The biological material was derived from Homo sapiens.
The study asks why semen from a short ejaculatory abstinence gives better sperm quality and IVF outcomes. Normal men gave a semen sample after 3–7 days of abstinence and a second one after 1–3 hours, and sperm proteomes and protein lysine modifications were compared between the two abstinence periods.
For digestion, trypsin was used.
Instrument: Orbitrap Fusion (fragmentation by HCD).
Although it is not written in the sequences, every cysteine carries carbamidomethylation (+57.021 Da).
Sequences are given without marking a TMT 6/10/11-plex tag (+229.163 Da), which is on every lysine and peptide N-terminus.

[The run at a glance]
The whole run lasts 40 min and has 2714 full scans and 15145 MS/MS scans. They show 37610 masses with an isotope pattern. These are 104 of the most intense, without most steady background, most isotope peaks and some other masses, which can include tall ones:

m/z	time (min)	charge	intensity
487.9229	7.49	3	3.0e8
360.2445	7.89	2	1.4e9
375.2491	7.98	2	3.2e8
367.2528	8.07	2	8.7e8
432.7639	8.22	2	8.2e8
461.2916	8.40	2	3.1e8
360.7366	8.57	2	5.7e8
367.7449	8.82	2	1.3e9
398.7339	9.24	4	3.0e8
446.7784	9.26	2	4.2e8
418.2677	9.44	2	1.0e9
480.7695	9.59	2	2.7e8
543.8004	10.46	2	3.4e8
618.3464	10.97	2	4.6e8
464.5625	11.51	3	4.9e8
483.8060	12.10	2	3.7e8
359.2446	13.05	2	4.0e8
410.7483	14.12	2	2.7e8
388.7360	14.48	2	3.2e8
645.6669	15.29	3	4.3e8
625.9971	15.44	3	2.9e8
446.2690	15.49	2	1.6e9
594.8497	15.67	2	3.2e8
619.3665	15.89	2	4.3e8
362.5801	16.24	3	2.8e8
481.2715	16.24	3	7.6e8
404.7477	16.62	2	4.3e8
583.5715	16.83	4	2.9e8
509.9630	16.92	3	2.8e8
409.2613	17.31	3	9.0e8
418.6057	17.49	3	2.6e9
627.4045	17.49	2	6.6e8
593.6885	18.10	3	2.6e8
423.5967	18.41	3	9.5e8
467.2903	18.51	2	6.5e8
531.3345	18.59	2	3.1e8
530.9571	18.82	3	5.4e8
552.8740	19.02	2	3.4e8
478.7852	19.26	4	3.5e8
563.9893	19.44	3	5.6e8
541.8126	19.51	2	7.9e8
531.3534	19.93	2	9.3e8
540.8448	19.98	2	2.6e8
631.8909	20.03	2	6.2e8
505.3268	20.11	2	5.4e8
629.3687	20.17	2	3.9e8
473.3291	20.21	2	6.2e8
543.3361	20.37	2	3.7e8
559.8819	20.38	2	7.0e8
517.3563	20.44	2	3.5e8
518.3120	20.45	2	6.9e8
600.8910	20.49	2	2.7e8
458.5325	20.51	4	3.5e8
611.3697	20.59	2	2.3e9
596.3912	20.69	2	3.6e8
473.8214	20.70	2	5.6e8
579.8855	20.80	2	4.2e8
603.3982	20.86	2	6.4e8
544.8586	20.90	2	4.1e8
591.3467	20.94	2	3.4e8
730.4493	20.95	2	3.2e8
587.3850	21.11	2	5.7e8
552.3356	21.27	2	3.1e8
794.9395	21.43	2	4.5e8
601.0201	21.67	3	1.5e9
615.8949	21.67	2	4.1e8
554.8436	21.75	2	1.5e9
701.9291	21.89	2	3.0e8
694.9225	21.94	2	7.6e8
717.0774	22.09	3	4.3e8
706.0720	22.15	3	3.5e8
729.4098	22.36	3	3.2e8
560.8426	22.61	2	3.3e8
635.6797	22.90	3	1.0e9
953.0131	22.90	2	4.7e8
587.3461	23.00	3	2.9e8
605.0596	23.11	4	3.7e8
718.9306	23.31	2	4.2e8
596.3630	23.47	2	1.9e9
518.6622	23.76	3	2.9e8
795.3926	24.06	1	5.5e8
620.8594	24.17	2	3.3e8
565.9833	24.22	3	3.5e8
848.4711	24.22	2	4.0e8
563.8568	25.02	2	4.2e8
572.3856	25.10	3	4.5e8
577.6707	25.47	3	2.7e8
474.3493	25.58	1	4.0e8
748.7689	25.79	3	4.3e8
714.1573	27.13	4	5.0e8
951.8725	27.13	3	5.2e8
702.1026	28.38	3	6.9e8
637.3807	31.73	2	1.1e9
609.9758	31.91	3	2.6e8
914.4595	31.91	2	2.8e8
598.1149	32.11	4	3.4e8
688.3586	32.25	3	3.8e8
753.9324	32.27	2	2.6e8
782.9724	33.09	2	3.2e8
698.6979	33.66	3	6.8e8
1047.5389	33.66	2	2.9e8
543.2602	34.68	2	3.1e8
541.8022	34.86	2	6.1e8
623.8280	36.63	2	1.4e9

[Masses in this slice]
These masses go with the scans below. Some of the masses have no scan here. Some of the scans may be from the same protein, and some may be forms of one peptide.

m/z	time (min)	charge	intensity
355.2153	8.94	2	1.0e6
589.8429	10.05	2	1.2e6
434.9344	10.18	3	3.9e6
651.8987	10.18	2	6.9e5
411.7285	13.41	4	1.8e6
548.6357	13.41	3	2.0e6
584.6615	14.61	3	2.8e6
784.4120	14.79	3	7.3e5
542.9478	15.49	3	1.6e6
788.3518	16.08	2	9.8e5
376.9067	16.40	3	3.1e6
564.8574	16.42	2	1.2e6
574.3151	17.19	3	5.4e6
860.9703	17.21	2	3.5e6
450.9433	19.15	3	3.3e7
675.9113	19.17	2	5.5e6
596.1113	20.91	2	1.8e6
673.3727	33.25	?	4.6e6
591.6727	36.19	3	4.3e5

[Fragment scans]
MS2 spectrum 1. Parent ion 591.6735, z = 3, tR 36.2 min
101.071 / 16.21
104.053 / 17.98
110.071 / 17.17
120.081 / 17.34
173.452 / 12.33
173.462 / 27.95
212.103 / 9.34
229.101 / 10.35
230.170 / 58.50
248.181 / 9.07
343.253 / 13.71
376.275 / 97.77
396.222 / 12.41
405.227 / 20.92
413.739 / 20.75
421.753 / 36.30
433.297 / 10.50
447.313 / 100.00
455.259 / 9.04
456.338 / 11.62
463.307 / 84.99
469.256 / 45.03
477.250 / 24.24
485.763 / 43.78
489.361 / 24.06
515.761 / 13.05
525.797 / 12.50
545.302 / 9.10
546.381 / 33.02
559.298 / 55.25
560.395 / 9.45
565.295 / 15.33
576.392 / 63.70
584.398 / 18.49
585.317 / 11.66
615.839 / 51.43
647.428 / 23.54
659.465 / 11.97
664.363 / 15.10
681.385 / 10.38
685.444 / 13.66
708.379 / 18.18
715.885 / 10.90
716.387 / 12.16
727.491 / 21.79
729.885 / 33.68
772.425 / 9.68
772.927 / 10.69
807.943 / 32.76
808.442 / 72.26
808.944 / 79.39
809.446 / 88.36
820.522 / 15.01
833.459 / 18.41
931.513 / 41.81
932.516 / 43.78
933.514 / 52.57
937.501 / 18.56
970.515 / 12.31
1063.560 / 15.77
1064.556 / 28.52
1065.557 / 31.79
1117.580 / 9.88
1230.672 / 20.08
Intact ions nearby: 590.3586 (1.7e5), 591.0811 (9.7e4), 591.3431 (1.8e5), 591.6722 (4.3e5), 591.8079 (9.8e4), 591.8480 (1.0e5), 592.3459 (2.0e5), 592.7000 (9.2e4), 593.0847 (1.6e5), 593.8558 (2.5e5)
Top candidate: no confident match

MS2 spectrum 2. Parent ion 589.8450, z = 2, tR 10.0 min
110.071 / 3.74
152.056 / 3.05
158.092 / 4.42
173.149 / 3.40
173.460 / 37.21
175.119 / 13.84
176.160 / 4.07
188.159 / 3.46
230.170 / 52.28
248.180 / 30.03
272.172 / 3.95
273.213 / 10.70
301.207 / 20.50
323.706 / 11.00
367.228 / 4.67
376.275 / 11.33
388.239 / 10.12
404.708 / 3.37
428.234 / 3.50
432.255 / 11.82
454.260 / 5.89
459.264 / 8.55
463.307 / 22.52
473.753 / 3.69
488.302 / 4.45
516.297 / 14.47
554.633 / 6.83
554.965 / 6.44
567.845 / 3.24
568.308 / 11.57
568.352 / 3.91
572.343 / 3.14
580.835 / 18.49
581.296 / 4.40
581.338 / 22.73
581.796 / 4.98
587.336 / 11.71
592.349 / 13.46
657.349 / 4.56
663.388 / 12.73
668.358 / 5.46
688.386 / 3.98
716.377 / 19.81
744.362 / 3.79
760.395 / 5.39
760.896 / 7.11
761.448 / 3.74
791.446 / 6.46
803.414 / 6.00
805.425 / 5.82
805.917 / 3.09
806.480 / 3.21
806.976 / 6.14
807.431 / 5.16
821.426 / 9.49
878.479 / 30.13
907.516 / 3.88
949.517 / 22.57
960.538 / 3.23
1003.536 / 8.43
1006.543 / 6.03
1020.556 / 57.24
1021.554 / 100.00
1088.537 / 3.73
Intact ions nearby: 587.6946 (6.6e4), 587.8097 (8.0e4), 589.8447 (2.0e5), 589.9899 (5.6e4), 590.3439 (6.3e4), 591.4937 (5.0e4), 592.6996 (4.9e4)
Top candidate: ASQAESK
Certainty: very strong
Next best: none
From: 14-3-3 protein zeta/delta (YWHAZ, P63104)
Fragment assignments:
- tag ion, 230.170
- y6, 878.479
- precursor-H2O(2+) iso1, 581.338
- y2, 463.307
- b1, 301.207
- b5, 716.377
- precursor-H2O(2+), 580.835
- b3, 516.297
- y3, 592.349
- y4, 663.388
- b4, 587.336
- y1, 376.275
- a1, 273.213
- b2, 388.239
- y5, 791.446
- b6, 803.414
- a3, 488.302
- a5, 688.386

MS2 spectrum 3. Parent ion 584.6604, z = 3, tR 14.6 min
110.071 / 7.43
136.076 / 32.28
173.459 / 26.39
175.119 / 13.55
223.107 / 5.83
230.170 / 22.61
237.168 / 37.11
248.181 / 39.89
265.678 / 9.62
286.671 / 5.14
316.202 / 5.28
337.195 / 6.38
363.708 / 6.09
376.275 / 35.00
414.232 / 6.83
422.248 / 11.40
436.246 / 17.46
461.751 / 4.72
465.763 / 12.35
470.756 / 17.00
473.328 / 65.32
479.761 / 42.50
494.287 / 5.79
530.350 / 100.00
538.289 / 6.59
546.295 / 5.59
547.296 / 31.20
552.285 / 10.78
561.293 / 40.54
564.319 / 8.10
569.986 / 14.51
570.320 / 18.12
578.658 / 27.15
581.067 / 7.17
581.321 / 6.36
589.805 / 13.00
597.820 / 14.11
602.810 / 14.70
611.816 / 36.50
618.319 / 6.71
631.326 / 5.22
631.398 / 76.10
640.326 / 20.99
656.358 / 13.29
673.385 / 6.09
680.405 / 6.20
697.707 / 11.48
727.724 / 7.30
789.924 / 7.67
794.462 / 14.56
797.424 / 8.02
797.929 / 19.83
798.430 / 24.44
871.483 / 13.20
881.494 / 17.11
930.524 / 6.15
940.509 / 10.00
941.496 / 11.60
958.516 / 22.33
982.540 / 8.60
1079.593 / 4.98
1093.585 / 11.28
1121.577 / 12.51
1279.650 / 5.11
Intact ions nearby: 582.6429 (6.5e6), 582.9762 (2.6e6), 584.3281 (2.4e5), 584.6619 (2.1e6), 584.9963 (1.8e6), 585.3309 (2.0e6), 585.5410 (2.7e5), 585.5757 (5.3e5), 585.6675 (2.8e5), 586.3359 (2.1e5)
Top candidate: RGETPTSYTGPK
Certainty: very strong
Next best: none
From: MAM domain-containing protein 2 (MAMDC2, Q7Z304)
Fragment assignments:
- y3, 530.350
- y4, 631.398
- y2, 473.328
- b7(2+), 479.761
- b8(2+), 561.293
- y2(2+), 237.168
- b9(2+), 611.816
- y1, 376.275
- imm Y, 136.076
- precursor-H2O(3+), 578.658
- tag ion, 230.170
- b7, 958.516
- b10(2+), 640.326
- b6(2+), 436.246
- y6, 881.494
- b7-H2O(2+), 470.756
- b9-H2O(2+), 602.810
- y5, 794.462
- b4-NH3, 656.358
- b6, 871.483
- b8, 1121.577
- b7-NH3, 941.496
- a8, 1093.585
- b8-H2O(2+), 552.285
- b7-H2O, 940.509
- y3(2+), 265.678
- y7, 982.540
- b4(2+), 337.195
- a7, 930.524
- b4, 673.385
- y4(2+), 316.202
- b10-H2O(2+), 631.326
- b3(2+), 286.671
- b10, 1279.650
- y8, 1079.593

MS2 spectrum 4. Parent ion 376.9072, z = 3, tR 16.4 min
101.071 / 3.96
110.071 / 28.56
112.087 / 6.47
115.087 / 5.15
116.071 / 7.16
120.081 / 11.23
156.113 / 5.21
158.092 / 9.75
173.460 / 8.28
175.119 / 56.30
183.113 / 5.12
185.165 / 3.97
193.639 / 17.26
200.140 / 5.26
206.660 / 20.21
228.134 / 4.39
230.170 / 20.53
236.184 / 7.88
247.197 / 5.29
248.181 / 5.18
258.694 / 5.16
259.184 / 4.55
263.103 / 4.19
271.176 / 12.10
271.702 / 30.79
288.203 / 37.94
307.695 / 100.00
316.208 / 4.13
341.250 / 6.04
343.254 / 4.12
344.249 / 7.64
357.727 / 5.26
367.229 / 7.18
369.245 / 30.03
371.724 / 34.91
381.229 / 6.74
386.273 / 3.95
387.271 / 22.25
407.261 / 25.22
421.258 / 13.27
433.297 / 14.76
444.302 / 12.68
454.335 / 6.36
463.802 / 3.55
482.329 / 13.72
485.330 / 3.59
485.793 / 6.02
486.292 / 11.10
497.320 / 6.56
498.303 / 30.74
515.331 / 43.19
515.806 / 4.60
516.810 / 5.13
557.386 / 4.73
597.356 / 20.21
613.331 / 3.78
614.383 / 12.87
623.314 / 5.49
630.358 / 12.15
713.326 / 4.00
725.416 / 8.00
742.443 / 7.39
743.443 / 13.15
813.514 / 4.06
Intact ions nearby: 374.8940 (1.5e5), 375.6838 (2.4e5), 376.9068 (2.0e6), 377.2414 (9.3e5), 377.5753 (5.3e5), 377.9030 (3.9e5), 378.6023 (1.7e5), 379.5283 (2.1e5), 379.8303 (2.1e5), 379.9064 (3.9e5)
Top candidate: RLDQVIR
Certainty: very strong
Next best: none
From: Coiled-coil domain-containing protein 91 (CCDC91, Q7Z6B0)
Fragment assignments:
- b3(2+), 307.695
- y1, 175.119
- y4, 515.331
- y2, 288.203
- b4(2+), 371.724
- y4-NH3, 498.303
- y3, 387.271
- tag ion, 230.170
- b3-NH3, 597.356
- b1(2+), 193.639
- b2-NH3, 482.329
- b5(2+), 421.258
- y6, 743.443
- b3, 614.383
- y5, 630.358
- y2-NH3, 271.176
- y1-NH3, 158.092
- b4-NH3, 725.416
- b4, 742.443
- y4-H2O, 497.320
- imm R-NH3, 112.087
- QV-CO internal, 200.140
- QV internal, 228.134
- imm Q, 101.071
- b1, 386.273
- y5-NH3, 613.331

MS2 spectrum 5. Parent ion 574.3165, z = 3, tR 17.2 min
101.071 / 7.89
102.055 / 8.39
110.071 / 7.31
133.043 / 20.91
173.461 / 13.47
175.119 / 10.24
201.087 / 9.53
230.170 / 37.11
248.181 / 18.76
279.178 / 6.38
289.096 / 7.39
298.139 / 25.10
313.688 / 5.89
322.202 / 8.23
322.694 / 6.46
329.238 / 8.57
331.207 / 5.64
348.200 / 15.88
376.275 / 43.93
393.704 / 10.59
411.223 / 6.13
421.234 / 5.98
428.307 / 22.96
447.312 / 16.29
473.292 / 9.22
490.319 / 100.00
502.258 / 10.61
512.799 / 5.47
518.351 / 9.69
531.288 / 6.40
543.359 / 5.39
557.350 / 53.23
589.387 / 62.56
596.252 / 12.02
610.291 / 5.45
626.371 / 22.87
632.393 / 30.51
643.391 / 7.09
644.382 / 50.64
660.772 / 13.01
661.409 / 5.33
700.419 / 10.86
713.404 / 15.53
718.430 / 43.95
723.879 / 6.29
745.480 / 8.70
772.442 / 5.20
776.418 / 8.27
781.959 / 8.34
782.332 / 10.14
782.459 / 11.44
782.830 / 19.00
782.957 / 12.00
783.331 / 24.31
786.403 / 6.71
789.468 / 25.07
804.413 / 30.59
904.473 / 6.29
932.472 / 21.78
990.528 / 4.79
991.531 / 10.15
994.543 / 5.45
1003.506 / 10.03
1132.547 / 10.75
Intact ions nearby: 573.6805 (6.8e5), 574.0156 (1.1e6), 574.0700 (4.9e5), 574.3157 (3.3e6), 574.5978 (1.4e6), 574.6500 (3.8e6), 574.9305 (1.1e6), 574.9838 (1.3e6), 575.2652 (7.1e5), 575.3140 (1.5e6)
Top candidate: VVESCQAEVNK
Certainty: very strong
Next best: none
From: BRISC complex subunit Abraxas 2 (ABRAXAS2, Q15018)
Fragment assignments:
- y2, 490.319
- y3, 589.387
- b3, 557.350
- b4, 644.382
- y4, 718.430
- y1, 376.275
- tag ion, 230.170
- b5, 804.413
- y5, 789.468
- b2, 428.307
- b4-H2O, 626.371
- b6, 932.472
- imm C(cam), 133.043
- y4-H2O, 700.419
- b8, 1132.547
- b7, 1003.506
- AE internal, 201.087
- y2-NH3, 473.292
- b1, 329.238
- imm E, 102.055
- a5, 776.418
- imm Q, 101.071
- CQ internal, 289.096
- b5-H2O, 786.403
- a6, 904.473
- y5-NH3, 772.442

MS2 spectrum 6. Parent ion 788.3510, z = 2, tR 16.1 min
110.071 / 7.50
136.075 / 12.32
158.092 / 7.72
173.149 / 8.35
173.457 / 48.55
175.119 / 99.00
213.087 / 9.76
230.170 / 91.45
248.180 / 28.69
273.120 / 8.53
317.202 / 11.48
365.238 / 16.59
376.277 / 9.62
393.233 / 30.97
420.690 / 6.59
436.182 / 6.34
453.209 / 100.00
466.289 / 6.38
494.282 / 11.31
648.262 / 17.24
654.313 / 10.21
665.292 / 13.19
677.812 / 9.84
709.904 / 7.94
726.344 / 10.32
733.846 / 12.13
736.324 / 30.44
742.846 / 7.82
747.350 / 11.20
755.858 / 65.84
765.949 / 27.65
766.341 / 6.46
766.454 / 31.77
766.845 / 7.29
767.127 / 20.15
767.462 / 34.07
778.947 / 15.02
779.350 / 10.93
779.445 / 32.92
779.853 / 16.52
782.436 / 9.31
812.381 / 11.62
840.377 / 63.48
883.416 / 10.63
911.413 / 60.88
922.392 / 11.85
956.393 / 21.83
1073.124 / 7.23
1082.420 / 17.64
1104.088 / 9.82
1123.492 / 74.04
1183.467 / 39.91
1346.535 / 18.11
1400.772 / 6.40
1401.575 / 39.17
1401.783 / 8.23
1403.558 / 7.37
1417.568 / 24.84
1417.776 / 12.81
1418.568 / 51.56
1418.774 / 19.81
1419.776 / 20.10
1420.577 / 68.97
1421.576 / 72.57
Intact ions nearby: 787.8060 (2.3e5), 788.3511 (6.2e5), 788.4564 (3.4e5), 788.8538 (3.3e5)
Top candidate: YTCGEAPDYDR
Certainty: very strong
Next best: none
From: Glutathione S-transferase Mu 3 (GSTM3, P21266)
Fragment assignments:
- y3, 453.209
- y1, 175.119
- tag ion, 230.170
- b8, 1123.492
- b5, 840.377
- b6, 911.413
- y10, 1183.467
- b10, 1401.575
- b1, 393.233
- y6, 736.324
- y9, 1082.420
- y5-NH3, 648.262
- a1, 365.238
- precursor-H2O(2+) iso1, 779.853
- y5, 665.292
- imm Y, 136.075
- y8, 922.392
- a5, 812.381
- b2, 494.282
- precursor-H2O(2+), 779.350
- a6, 883.416
- b3, 654.313
- PD internal, 213.087
- y2-NH3, 273.120
- y1-NH3, 158.092
- a2, 466.289
- y3-NH3, 436.182

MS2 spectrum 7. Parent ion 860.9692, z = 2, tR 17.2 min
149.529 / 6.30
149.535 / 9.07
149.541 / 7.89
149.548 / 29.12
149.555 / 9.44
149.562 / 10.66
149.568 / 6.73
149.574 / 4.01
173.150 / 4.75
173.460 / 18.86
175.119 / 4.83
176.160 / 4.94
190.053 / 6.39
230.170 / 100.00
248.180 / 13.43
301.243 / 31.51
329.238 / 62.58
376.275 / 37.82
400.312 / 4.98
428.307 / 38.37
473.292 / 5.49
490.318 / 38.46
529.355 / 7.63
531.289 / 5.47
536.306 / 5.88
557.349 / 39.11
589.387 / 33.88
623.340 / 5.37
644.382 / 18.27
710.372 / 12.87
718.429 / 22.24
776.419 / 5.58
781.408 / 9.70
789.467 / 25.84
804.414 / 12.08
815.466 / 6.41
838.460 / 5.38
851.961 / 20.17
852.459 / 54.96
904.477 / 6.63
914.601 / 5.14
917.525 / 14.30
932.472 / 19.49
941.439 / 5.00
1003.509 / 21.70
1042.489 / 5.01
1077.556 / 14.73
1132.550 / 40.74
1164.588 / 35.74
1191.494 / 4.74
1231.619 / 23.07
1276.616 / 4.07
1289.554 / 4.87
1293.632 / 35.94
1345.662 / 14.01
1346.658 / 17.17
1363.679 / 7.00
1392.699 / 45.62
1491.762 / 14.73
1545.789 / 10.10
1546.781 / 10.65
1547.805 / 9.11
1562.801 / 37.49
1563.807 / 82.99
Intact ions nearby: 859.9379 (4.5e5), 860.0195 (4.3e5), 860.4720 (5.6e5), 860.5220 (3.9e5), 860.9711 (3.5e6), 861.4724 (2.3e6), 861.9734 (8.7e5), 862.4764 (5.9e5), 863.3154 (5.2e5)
Same neutral mass as scan 5, in a different charge state and at about the same time. Recurring here: scan 5's b6, b7, b8, y1, y2, y3, y4 and y5.
Top candidate: VVESCQAEVNK
Certainty: very strong
Next best: none
From: BRISC complex subunit Abraxas 2 (ABRAXAS2, Q15018)
Fragment assignments:
- tag ion, 230.170
- b1, 329.238
- precursor-NH3(2+), 852.459
- y10, 1392.699
- b8, 1132.550
- b3, 557.349
- y2, 490.318
- b2, 428.307
- y1, 376.275
- y9, 1293.632
- y8, 1164.588
- y3, 589.387
- a1, 301.243
- y5, 789.467
- b9, 1231.619
- y4, 718.429
- b7, 1003.509
- precursor-H2O(2+), 851.961
- b6, 932.472
- b4, 644.382
- b10 iso1, 1346.658
- y7, 1077.556
- y6, 917.525
- b10, 1345.662
- b5, 804.414
- a3, 529.355
- a6, 904.477
- a5, 776.419
- y2-NH3, 473.292
- a2, 400.312

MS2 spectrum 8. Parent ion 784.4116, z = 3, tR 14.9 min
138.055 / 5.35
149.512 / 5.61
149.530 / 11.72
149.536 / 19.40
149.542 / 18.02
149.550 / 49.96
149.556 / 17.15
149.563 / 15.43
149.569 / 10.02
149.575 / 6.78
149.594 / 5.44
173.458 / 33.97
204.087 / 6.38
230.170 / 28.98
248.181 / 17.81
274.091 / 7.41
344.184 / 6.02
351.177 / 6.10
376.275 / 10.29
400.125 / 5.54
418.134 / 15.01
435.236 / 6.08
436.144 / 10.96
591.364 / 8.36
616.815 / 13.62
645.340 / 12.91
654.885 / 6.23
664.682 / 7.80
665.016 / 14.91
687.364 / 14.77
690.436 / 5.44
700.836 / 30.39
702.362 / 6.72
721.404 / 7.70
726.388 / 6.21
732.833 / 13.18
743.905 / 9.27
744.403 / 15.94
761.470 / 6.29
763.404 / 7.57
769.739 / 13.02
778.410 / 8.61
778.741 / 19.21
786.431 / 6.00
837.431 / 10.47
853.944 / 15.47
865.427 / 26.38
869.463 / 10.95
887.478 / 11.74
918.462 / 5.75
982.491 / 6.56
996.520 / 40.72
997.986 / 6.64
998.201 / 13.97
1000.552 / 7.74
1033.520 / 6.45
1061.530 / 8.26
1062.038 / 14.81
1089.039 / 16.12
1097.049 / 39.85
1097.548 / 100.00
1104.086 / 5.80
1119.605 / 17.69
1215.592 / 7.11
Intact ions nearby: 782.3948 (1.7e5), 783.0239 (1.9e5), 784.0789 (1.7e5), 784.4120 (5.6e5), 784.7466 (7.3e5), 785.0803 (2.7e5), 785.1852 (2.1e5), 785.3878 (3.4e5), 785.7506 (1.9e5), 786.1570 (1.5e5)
Top candidate: GTQEGYPGGRPTCAVNTK
Certainty: very strong
Next best: none
From: Protein Shroom3 (SHROOM3, Q8TF72)
Fragment assignments:
- tag ion, 230.170
- b6, 865.427
- precursor-NH3(3+), 778.741
- y8, 1119.605
- y12(2+) iso1, 744.403
- y14(2+), 853.944
- b10(2+), 616.815
- b4, 645.340
- a6, 837.431
- y1, 376.275
- y12(2+), 743.905
- precursor-H2O(3+), 778.410
- y3, 591.364
- b10-NH3, 1215.592
- b5, 702.362
- y16(2+), 982.491
- y5, 761.470
- y15(2+), 918.462
- y4, 690.436

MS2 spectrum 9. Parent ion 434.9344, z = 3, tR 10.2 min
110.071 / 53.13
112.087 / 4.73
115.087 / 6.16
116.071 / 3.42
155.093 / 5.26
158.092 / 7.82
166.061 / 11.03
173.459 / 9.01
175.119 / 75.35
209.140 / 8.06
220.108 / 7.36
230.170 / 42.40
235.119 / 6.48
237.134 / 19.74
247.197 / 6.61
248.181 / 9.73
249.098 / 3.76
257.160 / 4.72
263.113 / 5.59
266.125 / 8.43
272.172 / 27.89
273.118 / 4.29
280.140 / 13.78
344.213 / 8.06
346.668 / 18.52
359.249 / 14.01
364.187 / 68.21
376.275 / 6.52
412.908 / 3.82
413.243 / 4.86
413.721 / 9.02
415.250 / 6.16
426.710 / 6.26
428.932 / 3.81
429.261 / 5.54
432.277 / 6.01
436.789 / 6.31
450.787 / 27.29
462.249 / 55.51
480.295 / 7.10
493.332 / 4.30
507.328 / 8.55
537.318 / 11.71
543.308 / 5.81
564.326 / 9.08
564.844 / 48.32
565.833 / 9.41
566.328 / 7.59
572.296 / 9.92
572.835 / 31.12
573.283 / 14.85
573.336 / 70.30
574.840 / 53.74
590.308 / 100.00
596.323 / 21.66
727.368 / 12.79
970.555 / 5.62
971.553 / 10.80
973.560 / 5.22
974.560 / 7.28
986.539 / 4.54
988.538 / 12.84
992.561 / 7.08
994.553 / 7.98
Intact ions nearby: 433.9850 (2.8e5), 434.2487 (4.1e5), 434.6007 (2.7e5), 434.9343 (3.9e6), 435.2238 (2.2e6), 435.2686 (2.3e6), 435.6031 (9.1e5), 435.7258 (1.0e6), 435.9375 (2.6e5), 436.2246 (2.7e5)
Top candidate: NAQKIDR
Certainty: very strong
Next best: none
From: Carboxymethylenebutenolidase homolog (CMBL, Q96DG6)
Fragment assignments:
- y1, 175.119
- b6(2+), 564.844
- tag ion, 230.170
- b4(2+), 450.787
- b5(2+), 507.328
- b1, 344.213
- y1-NH3, 158.092
- y6(2+), 480.295
- b2, 415.250
- b3, 543.308
- precursor-NH3(3+), 429.261
- imm R-NH3, 112.087
- y2-NH3, 273.118
- precursor-H2O(3+), 428.932

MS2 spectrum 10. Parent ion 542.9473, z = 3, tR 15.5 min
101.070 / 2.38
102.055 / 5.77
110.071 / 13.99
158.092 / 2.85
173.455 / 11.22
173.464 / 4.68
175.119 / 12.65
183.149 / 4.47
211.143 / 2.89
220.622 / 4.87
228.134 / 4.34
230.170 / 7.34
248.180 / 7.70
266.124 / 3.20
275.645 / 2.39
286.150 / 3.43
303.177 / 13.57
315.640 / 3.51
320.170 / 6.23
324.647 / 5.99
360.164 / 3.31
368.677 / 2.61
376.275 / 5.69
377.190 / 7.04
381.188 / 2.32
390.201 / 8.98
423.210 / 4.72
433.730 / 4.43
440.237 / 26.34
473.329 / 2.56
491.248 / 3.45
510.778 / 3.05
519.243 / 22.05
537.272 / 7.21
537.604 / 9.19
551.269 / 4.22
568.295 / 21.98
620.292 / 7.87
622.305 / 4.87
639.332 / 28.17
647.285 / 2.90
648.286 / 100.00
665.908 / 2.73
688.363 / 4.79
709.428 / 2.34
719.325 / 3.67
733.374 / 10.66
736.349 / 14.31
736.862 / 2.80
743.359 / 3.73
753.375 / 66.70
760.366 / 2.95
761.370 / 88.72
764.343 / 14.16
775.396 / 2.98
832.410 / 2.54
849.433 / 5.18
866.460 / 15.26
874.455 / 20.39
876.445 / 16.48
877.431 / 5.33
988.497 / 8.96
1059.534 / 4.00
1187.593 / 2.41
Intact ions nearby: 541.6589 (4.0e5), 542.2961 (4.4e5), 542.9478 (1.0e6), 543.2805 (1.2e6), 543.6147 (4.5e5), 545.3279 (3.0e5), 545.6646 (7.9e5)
Top candidate: CEELLNAQHQR
Certainty: very strong
Next best: none
From: Coiled-coil domain-containing protein 91 (CCDC91, Q7Z6B0)
Fragment assignments:
- b3, 648.286
- b4, 761.370
- y6, 753.375
- y5, 639.332
- y3, 440.237
- b2, 519.243
- y4, 568.295
- b5, 874.455
- y7, 866.460
- y6-NH3, 736.349
- imm H, 110.071
- y2, 303.177
- y1, 175.119
- a4, 733.374
- precursor-NH3(3+) iso1, 537.604
- b1, 390.201
- b6, 988.497
- a3, 620.292
- tag ion, 230.170
- precursor-NH3(3+), 537.272
- y6(2+), 377.190
- y5(2+), 320.170
- imm E, 102.055
- y7-NH3, 849.433
- y5-NH3, 622.305
- y3(2+), 220.622
- y3-NH3, 423.210
- y7(2+), 433.730
- LN internal, 228.134
- y4-NH3, 551.269
- b7, 1059.534
- b4-H2O, 743.359
- a2, 491.248
- y2-NH3, 286.150
- QH internal, 266.124
- y1-NH3, 158.092
- y6-NH3(2+), 368.677
- b8, 1187.593
- imm Q, 101.070

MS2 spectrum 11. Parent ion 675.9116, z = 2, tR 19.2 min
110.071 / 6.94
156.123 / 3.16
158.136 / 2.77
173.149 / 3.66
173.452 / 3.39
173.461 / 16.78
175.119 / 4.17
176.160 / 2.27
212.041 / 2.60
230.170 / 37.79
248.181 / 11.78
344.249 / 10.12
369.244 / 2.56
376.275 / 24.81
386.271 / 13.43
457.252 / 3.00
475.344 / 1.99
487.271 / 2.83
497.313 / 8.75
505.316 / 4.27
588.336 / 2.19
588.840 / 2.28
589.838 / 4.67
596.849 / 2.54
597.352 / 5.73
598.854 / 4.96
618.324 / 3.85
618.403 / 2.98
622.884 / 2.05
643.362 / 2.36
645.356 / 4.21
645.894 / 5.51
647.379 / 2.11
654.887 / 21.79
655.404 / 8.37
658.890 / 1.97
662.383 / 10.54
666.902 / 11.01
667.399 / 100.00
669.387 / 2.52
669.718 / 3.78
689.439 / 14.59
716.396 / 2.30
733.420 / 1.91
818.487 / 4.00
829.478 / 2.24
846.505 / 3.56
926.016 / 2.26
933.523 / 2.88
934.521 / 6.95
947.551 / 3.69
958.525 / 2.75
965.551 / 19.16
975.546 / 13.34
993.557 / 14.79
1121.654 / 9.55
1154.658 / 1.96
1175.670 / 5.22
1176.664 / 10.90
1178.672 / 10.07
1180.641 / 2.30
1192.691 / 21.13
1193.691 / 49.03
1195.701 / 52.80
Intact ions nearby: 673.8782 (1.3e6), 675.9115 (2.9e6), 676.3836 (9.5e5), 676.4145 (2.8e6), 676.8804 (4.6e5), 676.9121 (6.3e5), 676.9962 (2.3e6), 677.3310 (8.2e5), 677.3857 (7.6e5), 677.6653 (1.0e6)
Top candidate: RFEALEK
Certainty: very strong
Next best: none
From: Glutathione S-transferase Mu 3 (GSTM3, P21266)
Fragment assignments:
- precursor-NH3(2+), 667.399
- tag ion, 230.170
- y1, 376.275
- y6, 965.551
- y4, 689.439
- b1, 386.271
- b6, 975.546
- precursor-H2O(2+), 666.902
- b3, 662.383
- y2, 505.316
- b3-NH3, 645.356
- y5, 818.487
- a6, 947.551
- b5, 846.505
- y3, 618.403
- b6-NH3, 958.525
- b4-NH3, 716.396
- b5-NH3, 829.478
- b4, 733.420

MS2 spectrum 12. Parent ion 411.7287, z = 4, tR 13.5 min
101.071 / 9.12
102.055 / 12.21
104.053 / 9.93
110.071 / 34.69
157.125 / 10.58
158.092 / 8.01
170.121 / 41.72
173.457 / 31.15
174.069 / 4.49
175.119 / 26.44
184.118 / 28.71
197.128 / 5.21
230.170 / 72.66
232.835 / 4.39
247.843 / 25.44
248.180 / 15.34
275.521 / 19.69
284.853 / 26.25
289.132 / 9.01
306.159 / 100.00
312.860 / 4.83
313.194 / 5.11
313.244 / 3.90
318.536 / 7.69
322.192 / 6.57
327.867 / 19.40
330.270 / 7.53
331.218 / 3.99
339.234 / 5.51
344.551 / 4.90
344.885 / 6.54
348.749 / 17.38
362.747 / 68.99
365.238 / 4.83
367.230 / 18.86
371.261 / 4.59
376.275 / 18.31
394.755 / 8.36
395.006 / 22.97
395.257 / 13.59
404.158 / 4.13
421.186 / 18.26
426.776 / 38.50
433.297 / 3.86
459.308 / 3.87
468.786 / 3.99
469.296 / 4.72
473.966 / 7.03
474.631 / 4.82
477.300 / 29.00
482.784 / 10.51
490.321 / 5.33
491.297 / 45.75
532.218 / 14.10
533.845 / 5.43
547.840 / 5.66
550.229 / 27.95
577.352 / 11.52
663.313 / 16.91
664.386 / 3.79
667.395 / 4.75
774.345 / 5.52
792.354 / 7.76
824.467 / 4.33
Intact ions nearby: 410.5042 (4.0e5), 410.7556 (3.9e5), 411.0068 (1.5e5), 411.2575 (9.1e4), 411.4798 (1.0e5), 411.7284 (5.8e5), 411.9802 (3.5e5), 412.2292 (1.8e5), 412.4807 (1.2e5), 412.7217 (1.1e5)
Top candidate: HKQELEDMR
Certainty: very strong
Next best: none
From: Coiled-coil domain-containing protein 91 (CCDC91, Q7Z6B0)
Fragment assignments:
- y2, 306.159
- tag ion, 230.170
- b2(2+), 362.747
- b4(2+), 491.297
- b3(2+), 426.776
- imm H, 110.071
- b1(2+), 184.118
- y4, 550.229
- y1, 175.119
- b3(3+), 284.853
- b4(3+), 327.867
- b1, 367.230
- y3, 421.186
- y5, 663.313
- y4-H2O, 532.218
- imm E, 102.055
- b4-NH3(2+), 482.784
- imm M, 104.053
- imm Q, 101.071
- y2-NH3, 289.132
- y1-NH3, 158.092
- y6, 792.354
- b5(2+), 547.840
- y6-H2O, 774.345
- a1, 339.234
- y3-NH3, 404.158

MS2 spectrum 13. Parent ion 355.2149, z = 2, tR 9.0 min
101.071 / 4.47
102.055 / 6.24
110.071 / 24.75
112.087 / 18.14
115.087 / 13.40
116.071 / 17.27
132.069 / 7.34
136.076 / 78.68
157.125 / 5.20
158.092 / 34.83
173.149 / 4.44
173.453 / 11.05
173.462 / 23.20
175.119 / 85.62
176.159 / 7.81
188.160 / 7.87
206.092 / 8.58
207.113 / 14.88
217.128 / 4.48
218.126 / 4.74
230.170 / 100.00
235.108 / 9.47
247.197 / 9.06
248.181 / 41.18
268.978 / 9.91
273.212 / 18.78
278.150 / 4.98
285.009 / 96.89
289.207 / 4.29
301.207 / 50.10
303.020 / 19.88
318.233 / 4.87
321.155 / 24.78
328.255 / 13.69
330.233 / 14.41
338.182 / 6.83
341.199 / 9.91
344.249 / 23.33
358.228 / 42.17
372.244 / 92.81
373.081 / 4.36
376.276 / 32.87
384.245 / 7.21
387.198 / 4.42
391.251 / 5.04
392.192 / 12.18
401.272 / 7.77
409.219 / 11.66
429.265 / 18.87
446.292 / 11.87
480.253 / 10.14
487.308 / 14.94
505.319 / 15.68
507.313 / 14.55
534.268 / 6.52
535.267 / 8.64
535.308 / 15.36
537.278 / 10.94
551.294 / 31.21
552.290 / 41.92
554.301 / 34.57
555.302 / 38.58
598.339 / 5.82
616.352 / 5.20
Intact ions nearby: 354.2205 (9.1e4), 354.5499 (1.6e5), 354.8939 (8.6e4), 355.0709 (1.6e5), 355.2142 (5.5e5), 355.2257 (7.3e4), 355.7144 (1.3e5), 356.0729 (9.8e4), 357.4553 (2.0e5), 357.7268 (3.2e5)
Top candidate: not identified

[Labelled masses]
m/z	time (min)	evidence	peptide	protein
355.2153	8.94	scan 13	not assigned	-
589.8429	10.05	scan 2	ASQAESK	YWHAZ
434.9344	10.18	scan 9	NAQKIDR	CMBL
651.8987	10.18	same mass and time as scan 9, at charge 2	NAQKIDR	CMBL
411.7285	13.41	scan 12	HKQELEDMR	CCDC91
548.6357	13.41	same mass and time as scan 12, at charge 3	HKQELEDMR	CCDC91
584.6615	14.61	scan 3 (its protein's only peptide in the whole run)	RGETPTSYTGPK	MAMDC2 (rests on one peptide)
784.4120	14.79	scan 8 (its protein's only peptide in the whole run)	GTQEGYPGGRPTCAVNTK	SHROOM3 (rests on one peptide)
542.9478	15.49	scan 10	CEELLNAQHQR	CCDC91
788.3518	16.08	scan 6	YTCGEAPDYDR	GSTM3
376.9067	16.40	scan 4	RLDQVIR	CCDC91
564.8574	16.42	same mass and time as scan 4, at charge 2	RLDQVIR	CCDC91
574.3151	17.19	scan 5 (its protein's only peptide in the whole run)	VVESCQAEVNK	ABRAXAS2 (rests on one peptide)
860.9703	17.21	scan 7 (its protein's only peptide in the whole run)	VVESCQAEVNK	ABRAXAS2 (rests on one peptide)
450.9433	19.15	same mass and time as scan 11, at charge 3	RFEALEK	GSTM3
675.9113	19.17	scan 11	RFEALEK	GSTM3
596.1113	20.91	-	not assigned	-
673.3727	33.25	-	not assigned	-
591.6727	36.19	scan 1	not assigned	-

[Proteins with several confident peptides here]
- Scans 4, 10 and 12: 3 peptides of Coiled-coil domain-containing protein 91 (CCDC91, Q7Z6B0). These scans cover residues 195-203, 247-257 and 405-411 of its 441 residues.
- Scans 6 and 11: 2 peptides of Glutathione S-transferase Mu 3 (GSTM3, P21266). These scans cover residues 37-47 and 191-197 of its 225 residues.